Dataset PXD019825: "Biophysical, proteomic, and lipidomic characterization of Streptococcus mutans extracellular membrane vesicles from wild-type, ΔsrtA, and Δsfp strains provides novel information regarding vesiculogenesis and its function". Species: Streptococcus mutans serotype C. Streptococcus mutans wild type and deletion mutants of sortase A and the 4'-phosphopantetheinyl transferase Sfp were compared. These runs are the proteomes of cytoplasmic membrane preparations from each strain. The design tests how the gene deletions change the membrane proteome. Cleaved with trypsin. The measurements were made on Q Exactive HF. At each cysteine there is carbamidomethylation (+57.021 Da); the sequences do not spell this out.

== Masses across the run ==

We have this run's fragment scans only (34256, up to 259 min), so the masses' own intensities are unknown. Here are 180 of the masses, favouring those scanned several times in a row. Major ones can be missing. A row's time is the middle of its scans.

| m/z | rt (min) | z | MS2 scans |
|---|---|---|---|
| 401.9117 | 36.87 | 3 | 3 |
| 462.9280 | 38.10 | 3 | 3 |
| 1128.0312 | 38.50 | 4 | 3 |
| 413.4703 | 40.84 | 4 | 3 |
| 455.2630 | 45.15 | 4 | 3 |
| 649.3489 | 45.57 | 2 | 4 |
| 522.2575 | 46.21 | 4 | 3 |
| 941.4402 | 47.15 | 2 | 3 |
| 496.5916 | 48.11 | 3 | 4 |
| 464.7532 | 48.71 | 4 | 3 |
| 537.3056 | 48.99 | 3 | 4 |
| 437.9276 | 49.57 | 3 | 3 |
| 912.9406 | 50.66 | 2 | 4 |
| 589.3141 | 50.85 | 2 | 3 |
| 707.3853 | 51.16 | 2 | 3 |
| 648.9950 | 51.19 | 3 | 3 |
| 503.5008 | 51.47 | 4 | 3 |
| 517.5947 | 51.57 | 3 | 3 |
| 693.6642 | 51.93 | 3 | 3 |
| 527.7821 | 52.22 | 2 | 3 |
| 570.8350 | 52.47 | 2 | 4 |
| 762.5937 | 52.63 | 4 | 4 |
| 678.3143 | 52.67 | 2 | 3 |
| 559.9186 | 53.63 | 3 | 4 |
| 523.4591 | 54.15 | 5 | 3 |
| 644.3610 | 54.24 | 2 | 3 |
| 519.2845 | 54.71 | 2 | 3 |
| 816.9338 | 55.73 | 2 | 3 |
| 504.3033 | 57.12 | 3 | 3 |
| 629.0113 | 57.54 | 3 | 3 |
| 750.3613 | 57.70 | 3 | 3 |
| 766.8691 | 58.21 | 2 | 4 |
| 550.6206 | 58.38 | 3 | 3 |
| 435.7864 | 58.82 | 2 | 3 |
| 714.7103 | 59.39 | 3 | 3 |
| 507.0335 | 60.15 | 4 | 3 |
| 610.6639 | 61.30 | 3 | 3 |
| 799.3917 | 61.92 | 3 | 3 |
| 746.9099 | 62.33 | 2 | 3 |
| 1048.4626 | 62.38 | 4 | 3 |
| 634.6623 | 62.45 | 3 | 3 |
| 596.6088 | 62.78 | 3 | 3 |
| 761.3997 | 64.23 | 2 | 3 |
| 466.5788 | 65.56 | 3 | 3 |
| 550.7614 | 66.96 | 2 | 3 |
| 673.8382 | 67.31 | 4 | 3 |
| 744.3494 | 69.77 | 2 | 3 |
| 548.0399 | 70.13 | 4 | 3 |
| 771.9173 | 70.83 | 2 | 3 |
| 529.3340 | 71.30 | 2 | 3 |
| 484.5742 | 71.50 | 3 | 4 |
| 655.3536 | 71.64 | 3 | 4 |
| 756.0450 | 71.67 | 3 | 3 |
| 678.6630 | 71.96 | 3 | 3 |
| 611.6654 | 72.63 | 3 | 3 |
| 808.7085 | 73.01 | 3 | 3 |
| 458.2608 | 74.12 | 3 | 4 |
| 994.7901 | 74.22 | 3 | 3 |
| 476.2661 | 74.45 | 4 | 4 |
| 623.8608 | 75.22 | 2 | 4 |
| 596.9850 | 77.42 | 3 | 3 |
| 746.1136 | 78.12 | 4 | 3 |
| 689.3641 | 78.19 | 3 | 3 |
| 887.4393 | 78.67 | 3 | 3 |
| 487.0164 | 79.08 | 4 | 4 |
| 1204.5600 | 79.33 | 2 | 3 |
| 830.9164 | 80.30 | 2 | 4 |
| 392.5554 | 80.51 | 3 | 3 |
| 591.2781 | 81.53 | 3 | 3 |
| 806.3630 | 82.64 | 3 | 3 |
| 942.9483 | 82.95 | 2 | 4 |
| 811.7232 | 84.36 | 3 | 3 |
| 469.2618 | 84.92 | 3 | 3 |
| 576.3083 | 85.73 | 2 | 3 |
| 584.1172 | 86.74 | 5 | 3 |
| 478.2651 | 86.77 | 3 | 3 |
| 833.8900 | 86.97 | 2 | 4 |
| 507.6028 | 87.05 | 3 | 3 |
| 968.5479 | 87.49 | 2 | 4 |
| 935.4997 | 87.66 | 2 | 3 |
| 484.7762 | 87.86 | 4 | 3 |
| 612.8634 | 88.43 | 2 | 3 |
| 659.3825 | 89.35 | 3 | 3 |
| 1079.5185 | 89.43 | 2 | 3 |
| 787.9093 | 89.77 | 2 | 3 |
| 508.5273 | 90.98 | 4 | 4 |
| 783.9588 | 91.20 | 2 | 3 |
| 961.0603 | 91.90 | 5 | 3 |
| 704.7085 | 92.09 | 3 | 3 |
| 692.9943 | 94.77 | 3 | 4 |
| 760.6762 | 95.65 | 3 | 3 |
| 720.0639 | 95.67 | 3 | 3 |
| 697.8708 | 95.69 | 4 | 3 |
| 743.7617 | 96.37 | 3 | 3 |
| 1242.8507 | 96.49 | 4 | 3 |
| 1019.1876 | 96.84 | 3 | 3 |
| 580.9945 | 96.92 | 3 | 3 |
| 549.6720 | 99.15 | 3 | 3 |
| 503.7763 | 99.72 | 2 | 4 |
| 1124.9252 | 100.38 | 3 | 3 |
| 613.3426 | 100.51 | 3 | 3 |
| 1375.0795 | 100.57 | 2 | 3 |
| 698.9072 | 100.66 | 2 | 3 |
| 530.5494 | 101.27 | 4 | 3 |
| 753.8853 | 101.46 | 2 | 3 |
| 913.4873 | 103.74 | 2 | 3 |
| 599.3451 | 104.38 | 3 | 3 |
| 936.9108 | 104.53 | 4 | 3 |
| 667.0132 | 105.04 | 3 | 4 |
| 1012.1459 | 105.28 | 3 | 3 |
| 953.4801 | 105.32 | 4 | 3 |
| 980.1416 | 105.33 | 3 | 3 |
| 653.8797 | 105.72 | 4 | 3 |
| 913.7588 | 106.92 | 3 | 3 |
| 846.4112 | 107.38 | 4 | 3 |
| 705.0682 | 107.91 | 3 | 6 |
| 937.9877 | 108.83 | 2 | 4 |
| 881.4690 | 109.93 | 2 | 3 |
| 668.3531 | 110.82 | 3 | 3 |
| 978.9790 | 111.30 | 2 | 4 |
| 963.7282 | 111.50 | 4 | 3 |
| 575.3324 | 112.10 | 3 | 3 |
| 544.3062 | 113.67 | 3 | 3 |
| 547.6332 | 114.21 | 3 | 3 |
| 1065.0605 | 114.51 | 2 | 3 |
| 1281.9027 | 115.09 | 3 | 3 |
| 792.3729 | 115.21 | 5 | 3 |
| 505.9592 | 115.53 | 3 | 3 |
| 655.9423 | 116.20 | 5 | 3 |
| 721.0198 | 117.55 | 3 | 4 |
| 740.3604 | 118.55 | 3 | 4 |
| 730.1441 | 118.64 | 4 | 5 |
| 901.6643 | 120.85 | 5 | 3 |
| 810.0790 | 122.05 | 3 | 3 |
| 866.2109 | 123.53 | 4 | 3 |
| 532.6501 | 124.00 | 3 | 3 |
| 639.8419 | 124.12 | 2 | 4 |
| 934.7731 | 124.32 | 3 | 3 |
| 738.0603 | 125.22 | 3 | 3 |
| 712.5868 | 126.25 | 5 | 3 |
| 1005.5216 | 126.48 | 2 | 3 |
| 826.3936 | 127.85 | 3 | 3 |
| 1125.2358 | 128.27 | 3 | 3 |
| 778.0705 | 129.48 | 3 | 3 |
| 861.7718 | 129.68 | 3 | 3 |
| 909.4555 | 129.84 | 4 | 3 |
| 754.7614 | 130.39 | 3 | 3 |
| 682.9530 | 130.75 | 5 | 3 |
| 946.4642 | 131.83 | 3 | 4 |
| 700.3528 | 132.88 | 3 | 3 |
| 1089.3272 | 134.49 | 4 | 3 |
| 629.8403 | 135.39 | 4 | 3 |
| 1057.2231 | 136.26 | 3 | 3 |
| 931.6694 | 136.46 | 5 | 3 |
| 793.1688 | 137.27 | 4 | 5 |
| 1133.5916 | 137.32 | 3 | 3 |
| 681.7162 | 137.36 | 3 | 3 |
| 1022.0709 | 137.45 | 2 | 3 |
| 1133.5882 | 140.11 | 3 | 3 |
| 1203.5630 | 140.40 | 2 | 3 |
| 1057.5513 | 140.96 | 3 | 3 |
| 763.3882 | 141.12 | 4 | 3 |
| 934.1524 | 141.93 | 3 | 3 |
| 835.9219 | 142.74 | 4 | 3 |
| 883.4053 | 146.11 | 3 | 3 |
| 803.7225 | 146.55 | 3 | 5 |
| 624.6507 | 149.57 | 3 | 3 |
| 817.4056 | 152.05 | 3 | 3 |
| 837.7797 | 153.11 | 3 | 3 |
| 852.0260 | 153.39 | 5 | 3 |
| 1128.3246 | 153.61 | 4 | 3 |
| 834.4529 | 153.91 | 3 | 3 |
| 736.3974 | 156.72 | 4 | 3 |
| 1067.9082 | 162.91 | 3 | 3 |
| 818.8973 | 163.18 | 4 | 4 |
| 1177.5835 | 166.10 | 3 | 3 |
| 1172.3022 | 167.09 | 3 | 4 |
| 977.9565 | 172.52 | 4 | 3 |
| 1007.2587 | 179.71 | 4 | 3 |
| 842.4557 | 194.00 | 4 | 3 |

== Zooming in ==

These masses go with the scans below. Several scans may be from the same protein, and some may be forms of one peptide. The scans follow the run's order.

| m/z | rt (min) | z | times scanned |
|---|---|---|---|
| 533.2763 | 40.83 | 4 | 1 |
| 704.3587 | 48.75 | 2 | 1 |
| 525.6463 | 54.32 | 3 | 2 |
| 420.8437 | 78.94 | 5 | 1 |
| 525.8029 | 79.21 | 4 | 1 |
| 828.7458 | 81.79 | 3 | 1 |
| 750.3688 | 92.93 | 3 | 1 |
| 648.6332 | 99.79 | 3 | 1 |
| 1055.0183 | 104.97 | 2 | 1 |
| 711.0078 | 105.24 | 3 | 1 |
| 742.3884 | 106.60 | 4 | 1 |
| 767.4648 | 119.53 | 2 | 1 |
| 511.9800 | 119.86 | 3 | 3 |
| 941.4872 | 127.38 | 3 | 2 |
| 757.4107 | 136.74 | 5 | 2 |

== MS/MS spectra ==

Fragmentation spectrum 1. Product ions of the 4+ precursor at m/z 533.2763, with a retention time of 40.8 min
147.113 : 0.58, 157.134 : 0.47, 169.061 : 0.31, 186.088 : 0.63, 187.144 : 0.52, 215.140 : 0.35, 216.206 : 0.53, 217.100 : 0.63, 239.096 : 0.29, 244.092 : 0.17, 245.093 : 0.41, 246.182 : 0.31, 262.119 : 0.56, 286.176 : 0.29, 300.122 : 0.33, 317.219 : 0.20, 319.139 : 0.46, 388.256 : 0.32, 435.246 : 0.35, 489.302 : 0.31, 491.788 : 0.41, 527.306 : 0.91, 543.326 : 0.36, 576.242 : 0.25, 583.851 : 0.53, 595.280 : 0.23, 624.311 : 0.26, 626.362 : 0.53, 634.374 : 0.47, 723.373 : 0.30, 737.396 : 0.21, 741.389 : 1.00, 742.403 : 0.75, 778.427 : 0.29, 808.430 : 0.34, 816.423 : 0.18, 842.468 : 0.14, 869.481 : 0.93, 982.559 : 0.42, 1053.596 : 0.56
Possible identities: {"FNGQEASETLAIKDHTAAVK": 0.99}
Annotation: 147.113 y1; 186.088 int. GQ; 187.144 int. TL-CO; 215.140 int. TL; 245.093 b2-NH3; 246.182 y2; 262.119 b2; 286.176 int. TLA; 317.219 y3; 319.139 b3; 388.256 y4; 435.246 y8++; 489.302 y5; 491.788 y9++; 527.306 y10++; 576.242 b5; 583.851 y11++; 626.362 y6; 634.374 y12++; 723.373 y7-H2O; 741.389 y7; 742.403 y14++; 869.481 y8; 982.559 y9; 1053.596 y10

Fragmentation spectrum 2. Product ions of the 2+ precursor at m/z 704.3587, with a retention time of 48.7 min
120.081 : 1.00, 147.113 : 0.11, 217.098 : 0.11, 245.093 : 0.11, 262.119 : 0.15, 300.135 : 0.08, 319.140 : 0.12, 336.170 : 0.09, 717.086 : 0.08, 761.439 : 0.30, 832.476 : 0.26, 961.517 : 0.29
Compared with scan 1, this peptide measures about 722.37 Da lighter. Recurring here: that scan's b2, b3 and y1.
Possible identities: {"FNGQEASETLAIK": 0.99}
Annotation: 120.081 immonium F; 147.113 y1; 245.093 b2-NH3; 262.119 b2; 319.140 b3; 761.439 y7; 832.476 y8; 961.517 y9

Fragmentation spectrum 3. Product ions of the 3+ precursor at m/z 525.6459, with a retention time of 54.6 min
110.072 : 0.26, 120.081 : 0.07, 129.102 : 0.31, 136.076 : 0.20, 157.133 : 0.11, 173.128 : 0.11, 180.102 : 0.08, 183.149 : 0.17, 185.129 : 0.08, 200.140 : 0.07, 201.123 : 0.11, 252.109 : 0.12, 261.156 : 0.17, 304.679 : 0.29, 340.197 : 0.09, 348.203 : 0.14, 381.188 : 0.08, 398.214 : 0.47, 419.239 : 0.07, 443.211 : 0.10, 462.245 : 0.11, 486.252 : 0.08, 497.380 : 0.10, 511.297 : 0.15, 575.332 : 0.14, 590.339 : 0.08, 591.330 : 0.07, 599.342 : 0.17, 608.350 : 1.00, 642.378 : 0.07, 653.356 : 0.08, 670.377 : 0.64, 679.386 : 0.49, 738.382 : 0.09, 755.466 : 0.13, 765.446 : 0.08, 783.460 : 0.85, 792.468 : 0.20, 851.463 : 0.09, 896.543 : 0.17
Possible identities: {"KVEELALLAPLHNK": 0.99}
Annotation: 110.072 immonium H; 129.102 y1-H2O; 157.133 int. LA-CO; 185.129 int. LA; 252.109 int. HN; 261.156 y2; 304.679 y5++; 340.197 y6++; 348.203 int. PLH; 381.188 y3-NH3; 398.214 y3; 419.239 int. APLH; 443.211 int. EELA; 462.245 int. PLHN; 486.252 b4; 511.297 y4; 591.330 y5-NH3; 599.342 b5; 608.350 y5; 642.378 a6; 670.377 b6; 679.386 y6; 755.466 a7; 765.446 b7-H2O; 783.460 b7; 792.468 y7; 896.543 b8

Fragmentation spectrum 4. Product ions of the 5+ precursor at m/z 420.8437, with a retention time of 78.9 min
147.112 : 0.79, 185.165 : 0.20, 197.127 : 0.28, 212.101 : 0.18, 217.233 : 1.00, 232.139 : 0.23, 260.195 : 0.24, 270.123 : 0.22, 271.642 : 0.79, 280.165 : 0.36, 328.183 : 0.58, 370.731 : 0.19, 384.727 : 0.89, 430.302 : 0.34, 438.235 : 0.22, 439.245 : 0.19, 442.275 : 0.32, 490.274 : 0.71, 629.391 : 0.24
Possible identities: {"VEELALLAPLHNKANAAGIR": 0.60, "something else": 0.40}
Annotation: 328.183 y7-NH3++

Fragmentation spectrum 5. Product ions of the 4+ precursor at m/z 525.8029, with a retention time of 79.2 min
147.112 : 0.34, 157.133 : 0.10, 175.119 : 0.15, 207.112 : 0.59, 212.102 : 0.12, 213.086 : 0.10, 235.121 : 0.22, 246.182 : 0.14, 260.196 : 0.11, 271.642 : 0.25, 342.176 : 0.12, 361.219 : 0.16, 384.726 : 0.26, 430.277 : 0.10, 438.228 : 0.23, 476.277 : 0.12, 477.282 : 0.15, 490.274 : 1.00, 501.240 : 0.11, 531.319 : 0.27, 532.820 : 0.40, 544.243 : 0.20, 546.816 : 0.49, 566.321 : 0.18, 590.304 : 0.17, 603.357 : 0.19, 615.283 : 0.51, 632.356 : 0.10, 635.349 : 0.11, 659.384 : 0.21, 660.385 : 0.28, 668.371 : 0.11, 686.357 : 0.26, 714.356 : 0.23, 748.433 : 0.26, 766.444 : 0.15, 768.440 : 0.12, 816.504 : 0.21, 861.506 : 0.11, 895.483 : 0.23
Possible identities: {"VEELALLAPLHNKANAAGIR": 0.60, "something else": 0.40}
Annotation: 175.119 y1; 768.440 b7

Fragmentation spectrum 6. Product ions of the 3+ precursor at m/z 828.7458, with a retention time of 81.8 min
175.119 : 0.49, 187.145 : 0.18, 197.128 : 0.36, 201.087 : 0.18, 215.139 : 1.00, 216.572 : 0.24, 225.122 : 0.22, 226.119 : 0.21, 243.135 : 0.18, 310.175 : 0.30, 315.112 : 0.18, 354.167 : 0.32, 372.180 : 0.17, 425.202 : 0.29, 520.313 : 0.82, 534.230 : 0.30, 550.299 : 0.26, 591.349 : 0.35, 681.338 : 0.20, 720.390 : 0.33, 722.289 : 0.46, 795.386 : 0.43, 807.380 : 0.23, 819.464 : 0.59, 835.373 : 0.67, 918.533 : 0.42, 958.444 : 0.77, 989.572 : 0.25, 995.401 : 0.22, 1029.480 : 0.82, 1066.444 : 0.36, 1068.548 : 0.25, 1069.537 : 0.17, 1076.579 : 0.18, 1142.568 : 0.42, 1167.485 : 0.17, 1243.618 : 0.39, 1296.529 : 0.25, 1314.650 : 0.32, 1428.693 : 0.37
Possible identities: {"EIEAATAAGNKNATLAYNMFIDR": 0.99}
Annotation: 175.119 y1; 201.087 int. EA; 215.139 a2; 225.122 b2-H2O; 243.135 b2; 354.167 b3-H2O; 372.180 b3; 425.202 b4-H2O; 550.299 y4; 681.338 y5; 795.386 y6; 958.444 y7; 1029.480 y8; 1142.568 y9; 1243.618 y10; 1314.650 y11; 1428.693 y12

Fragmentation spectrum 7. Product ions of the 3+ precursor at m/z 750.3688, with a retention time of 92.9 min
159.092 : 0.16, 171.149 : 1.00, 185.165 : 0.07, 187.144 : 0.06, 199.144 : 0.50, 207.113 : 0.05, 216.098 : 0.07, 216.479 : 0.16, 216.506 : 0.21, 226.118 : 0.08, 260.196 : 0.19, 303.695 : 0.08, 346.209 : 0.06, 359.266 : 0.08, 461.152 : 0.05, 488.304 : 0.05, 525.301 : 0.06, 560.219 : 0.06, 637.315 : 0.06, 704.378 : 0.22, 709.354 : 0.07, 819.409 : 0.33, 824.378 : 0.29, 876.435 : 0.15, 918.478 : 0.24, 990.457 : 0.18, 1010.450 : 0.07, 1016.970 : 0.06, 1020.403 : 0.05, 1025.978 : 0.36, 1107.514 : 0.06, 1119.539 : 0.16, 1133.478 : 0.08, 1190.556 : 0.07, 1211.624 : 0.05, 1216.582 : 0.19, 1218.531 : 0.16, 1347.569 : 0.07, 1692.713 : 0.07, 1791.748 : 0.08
Possible identities: {"VVAGGTYFNESALVDSEEVIK with a sodium ion in place of a proton (+21.982 Da) (unlocalised)": 0.40, "something else": 0.60}
Annotation: 171.149 a2; 199.144 b2; 216.098 int. GGT; 260.196 y2; 359.266 y3; 461.152 int. DSEE; 488.304 y4; 704.378 y6; 819.409 y7; 918.478 y8; 990.457 y18++; 1016.970 y19-H2O++; 1025.978 y19++; 1218.531 b12

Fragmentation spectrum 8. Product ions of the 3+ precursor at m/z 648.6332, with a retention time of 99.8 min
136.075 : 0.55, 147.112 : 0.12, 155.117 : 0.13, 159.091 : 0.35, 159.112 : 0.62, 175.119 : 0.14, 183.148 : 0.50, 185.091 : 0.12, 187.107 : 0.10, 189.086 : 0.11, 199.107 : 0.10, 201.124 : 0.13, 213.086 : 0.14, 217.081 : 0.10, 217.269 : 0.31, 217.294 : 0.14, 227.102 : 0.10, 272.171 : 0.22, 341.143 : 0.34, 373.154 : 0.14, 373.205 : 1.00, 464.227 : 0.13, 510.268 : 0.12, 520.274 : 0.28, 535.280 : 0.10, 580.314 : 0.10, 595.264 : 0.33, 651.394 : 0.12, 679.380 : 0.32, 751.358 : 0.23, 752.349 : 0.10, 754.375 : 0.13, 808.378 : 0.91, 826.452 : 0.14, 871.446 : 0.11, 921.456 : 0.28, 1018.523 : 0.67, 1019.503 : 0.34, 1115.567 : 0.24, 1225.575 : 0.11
Possible identities: {"SVDTSMGFTPLGGVMMGTR": 0.90}
Annotation: 159.112 a2; 175.119 y1; 187.107 b2; 464.227 y4; 595.264 y5; 751.358 y7; 808.378 y8; 921.456 y9; 1018.523 y10

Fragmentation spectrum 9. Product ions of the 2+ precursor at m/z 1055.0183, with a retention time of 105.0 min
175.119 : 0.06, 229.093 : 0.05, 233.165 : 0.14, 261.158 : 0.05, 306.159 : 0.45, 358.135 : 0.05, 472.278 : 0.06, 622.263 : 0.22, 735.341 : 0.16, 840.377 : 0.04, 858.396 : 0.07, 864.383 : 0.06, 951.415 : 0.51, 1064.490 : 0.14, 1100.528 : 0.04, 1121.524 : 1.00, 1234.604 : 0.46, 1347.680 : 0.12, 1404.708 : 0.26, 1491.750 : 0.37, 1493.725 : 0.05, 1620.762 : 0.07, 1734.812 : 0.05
Possible identities: {"IFNNESGLLGISELSNDMR": 0.99}
Annotation: 175.119 y1; 229.093 int. NN; 233.165 a2; 261.158 b2; 306.159 y2; 358.135 int. NNE; 622.263 y5; 735.341 y6; 858.396 b8-NH3; 864.383 y7; 951.415 y8; 1064.490 y9; 1121.524 y10; 1234.604 y11; 1347.680 y12; 1404.708 y13; 1491.750 y14; 1620.762 y15; 1734.812 y16

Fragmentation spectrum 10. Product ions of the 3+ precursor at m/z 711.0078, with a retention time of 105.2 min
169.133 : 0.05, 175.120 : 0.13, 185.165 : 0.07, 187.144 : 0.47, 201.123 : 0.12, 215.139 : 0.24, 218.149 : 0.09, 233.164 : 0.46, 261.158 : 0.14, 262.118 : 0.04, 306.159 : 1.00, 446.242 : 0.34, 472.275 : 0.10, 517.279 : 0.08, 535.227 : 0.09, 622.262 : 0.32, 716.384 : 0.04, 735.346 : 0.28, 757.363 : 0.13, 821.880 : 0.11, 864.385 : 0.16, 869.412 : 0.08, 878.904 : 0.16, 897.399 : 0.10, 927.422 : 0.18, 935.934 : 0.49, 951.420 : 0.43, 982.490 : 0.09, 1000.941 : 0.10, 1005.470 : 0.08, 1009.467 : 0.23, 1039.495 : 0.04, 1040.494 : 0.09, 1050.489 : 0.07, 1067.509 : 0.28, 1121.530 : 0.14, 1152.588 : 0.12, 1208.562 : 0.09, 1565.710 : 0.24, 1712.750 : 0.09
Relative to scan 9, the neutral mass is about 21.98 Da heavier. Recurring here: that scan's b2, y1, y2, y5, y6, y7, y8 and y10.
Possible identities: {"IFNNESGLLGISELSNDMR + a sodium ion in place of a proton (+21.982 Da) (site open)": 0.90}
Annotation: 175.120 y1; 201.123 int. IS; 233.164 a2; 261.158 b2; 262.118 int. FN; 306.159 y2; 535.227 y4; 622.262 y5; 735.346 y6; 821.880 y15++; 864.385 y7; 869.412 a8; 878.904 y16++; 897.399 b8; 927.422 y17-NH3++; 935.934 y17++; 951.420 y8; 1000.941 y18-NH3++; 1009.467 y18++; 1050.489 b10-NH3; 1067.509 b10; 1121.530 y10

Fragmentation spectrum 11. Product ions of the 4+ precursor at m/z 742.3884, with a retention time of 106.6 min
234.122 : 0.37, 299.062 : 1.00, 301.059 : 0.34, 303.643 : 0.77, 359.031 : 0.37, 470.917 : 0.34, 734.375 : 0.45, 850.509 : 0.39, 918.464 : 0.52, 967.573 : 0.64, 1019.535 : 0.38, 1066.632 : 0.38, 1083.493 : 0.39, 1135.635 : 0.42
Possible identities: {"KILPDITSVVVFDTAFHTTM[+15.9949]PEVAYR": 0.60, "something else": 0.40}
Annotation: 734.375 y6; 850.509 b8-H2O; 918.464 y8-CH4SO; 967.573 b9; 1066.632 b10; 1083.493 y9

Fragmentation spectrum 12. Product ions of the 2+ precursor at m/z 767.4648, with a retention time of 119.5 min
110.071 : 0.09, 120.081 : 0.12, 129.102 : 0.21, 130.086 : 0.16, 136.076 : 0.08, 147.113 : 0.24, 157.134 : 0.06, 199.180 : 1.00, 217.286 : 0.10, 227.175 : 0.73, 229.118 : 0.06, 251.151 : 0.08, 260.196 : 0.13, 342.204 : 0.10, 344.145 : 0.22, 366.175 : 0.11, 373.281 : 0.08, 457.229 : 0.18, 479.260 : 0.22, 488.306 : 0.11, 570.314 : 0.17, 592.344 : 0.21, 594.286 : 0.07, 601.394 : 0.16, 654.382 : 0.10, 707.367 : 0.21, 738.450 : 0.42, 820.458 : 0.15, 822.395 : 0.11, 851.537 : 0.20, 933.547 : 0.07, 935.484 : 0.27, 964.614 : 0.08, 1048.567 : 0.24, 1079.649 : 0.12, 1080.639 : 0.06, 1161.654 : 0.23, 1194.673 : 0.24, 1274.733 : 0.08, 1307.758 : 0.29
Possible identities: {"ILLDDLIHLDIIK": 0.99}
Annotation: 110.071 immonium H; 129.102 y1-H2O; 130.086 y1-NH3; 147.113 y1; 199.180 a2; 227.175 b2; 229.118 int. LD; 251.151 int. IH; 260.196 y2; 342.204 int. LLD; 344.145 int. LDD; 366.175 int. HLD; 373.281 y3; 457.229 int. LLDD; 479.260 int. DLIH; 488.306 y4; 570.314 b5; 601.394 y5; 654.382 y11++; 738.450 y6; 851.537 y7; 933.547 b8; 964.614 y8; 1079.649 y9; 1161.654 b10; 1194.673 y10; 1274.733 b11; 1307.758 y11

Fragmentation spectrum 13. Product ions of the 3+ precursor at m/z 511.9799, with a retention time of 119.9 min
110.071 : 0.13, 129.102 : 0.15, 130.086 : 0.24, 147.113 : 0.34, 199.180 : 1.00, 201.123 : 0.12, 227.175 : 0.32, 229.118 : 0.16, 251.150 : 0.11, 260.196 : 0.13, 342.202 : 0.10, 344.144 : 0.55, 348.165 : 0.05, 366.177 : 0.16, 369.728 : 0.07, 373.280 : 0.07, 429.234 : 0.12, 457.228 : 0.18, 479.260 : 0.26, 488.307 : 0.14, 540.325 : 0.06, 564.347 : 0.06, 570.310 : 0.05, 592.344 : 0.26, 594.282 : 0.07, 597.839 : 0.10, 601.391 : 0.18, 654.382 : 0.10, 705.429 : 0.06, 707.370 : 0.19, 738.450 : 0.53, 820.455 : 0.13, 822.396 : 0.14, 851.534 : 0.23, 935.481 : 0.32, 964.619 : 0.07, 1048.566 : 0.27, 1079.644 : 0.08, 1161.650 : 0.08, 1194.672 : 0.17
Same neutral mass as scan 12, at another charge and at about the same time. Recurring here: scan 12's y4, y5, y6, y7, y8, y9, y10 and y11++.
Possible identities: {"ILLDDLIHLDIIK": 0.99}
Annotation: 110.071 immonium H; 129.102 y1-H2O; 130.086 y1-NH3; 147.113 y1; 199.180 a2; 201.123 int. LD-CO; 227.175 b2; 229.118 int. LD; 251.150 int. IH; 260.196 y2; 342.202 int. LLD; 344.144 int. LDD; 366.177 int. HLD; 369.728 y6++; 373.280 y3; 457.228 int. LLDD; 479.260 int. DLIH; 488.307 y4; 540.325 y9++; 570.310 b5; 597.839 y10++; 601.391 y5; 654.382 y11++; 738.450 y6; 851.534 y7; 964.619 y8; 1079.644 y9; 1161.650 b10; 1194.672 y10

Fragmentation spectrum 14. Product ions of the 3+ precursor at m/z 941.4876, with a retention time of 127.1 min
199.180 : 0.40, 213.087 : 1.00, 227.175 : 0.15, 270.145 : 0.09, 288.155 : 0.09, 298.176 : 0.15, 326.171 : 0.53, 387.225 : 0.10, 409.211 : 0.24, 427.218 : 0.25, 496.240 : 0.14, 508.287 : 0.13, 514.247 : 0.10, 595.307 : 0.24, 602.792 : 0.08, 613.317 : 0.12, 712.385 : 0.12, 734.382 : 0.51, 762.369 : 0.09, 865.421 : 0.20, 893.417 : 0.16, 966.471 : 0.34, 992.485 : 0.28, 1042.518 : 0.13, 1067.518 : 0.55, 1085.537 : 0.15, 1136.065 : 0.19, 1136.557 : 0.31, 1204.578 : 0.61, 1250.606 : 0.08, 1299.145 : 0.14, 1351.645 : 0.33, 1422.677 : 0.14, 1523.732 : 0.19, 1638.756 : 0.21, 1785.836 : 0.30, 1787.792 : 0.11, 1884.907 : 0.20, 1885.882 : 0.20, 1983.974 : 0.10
Possible identities: {"ILPDITSVVVFDTAFHTTMPEVAYR": 0.99}
Annotation: 199.180 a2; 213.087 int. PD; 227.175 b2; 270.145 int. TSV-H2O; 288.155 int. TSV; 326.171 int. LPD; 387.225 int. TSVV; 427.218 int. PDIT; 508.287 y4; 514.247 int. PDITS; 602.792 y10++; 613.317 int. PDITSV; 734.382 y6; 762.369 y13++; 865.421 y7; 893.417 y15++; 966.471 y8; 992.485 y17++; 1067.518 y9; 1085.537 y19++; 1136.065 y20++; 1136.557 y20++ iso1; 1204.578 y10; 1351.645 y11; 1422.677 y12; 1523.732 y13; 1638.756 y14; 1785.836 y15; 1884.907 y16; 1983.974 y17

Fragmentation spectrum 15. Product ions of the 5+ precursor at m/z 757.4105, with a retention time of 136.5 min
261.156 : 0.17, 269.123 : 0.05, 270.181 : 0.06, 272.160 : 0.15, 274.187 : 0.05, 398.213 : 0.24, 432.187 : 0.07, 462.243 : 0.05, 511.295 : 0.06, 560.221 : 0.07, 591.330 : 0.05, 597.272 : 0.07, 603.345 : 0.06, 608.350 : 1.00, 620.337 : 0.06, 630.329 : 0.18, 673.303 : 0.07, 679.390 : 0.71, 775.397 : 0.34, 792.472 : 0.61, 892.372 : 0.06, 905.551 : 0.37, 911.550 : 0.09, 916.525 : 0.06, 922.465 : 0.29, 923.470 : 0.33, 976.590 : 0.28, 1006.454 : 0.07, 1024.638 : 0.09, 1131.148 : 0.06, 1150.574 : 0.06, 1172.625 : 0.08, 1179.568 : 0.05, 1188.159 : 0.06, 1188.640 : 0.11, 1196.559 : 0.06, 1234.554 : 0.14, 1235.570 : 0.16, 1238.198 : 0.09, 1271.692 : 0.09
Compared with scan 3, this peptide measures about 2208.10 Da heavier. Recurring here: that scan's y2, y3, y4, y5, y6 and y7.
Possible identities: {"VVAGGTYFNESALVDSEEVIKKVEELALLAPLHNK": 0.90}
Annotation: 261.156 y2; 270.181 b3; 272.160 int. SAL; 398.213 y3; 462.243 int. PLHN; 511.295 y4; 591.330 y5-NH3; 608.350 y5; 630.329 b7-H2O; 679.390 y6; 792.472 y7; 905.551 y8; 976.590 y9; 1188.159 y21++; 1196.559 b12
Apparently also in the isolation window: ALGFSGDDEIIDIFGDSELVR (3+, m/z 756.71): 274.187 y2; 603.345 y5; 775.397 y7; 892.372 b9; 922.465 y8; 1150.574 y10

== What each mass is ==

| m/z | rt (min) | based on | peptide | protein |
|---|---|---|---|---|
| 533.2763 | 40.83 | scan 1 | FNGQEASETLAIKDHTAAVK | ackA |
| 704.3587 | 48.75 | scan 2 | FNGQEASETLAIK | ackA |
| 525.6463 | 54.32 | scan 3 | KVEELALLAPLHNK | ackA |
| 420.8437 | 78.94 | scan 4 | VEELALLAPLHNKANAAGIR (uncertain) | ackA, if the peptide is right |
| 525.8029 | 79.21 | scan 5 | VEELALLAPLHNKANAAGIR (uncertain) | ackA, if the peptide is right |
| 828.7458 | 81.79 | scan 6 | EIEAATAAGNKNATLAYNMFIDR | ackA |
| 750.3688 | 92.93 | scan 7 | VVAGGTYFNESALVDSEEVIK with a sodium ion in place of a proton (+21.982 Da); the site is not settled (only a guess) | ackA, if the peptide is right |
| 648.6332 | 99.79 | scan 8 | SVDTSMGFTPLGGVMMGTR | ackA |
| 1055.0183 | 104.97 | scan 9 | IFNNESGLLGISELSNDMR | ackA |
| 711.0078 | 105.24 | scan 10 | IFNNESGLLGISELSNDMR + a sodium ion in place of a proton (+21.982 Da) (site open) | ackA |
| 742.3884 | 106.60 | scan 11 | KILPDITSVVVFDTAFHTTM[+15.9949]PEVAYR (uncertain) | ackA, if the peptide is right |
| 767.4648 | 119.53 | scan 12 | ILLDDLIHLDIIK | ackA |
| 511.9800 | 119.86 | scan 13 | ILLDDLIHLDIIK | ackA |
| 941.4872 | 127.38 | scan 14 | ILPDITSVVVFDTAFHTTMPEVAYR | ackA |
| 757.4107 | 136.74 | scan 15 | VVAGGTYFNESALVDSEEVIKKVEELALLAPLHNK | ackA |

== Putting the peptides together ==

- Scans 1, 2, 3, 6, 8, 9, 10, 12, 13, 14 and 15: 9 peptides of Acetate kinase (ackA, Q8DS57). These scans cover residues 46-78, 90-124, 136-160, 222-240 and 268-309 of its 399 residues. Scans 4, 5, 7 and 11 may belong here too.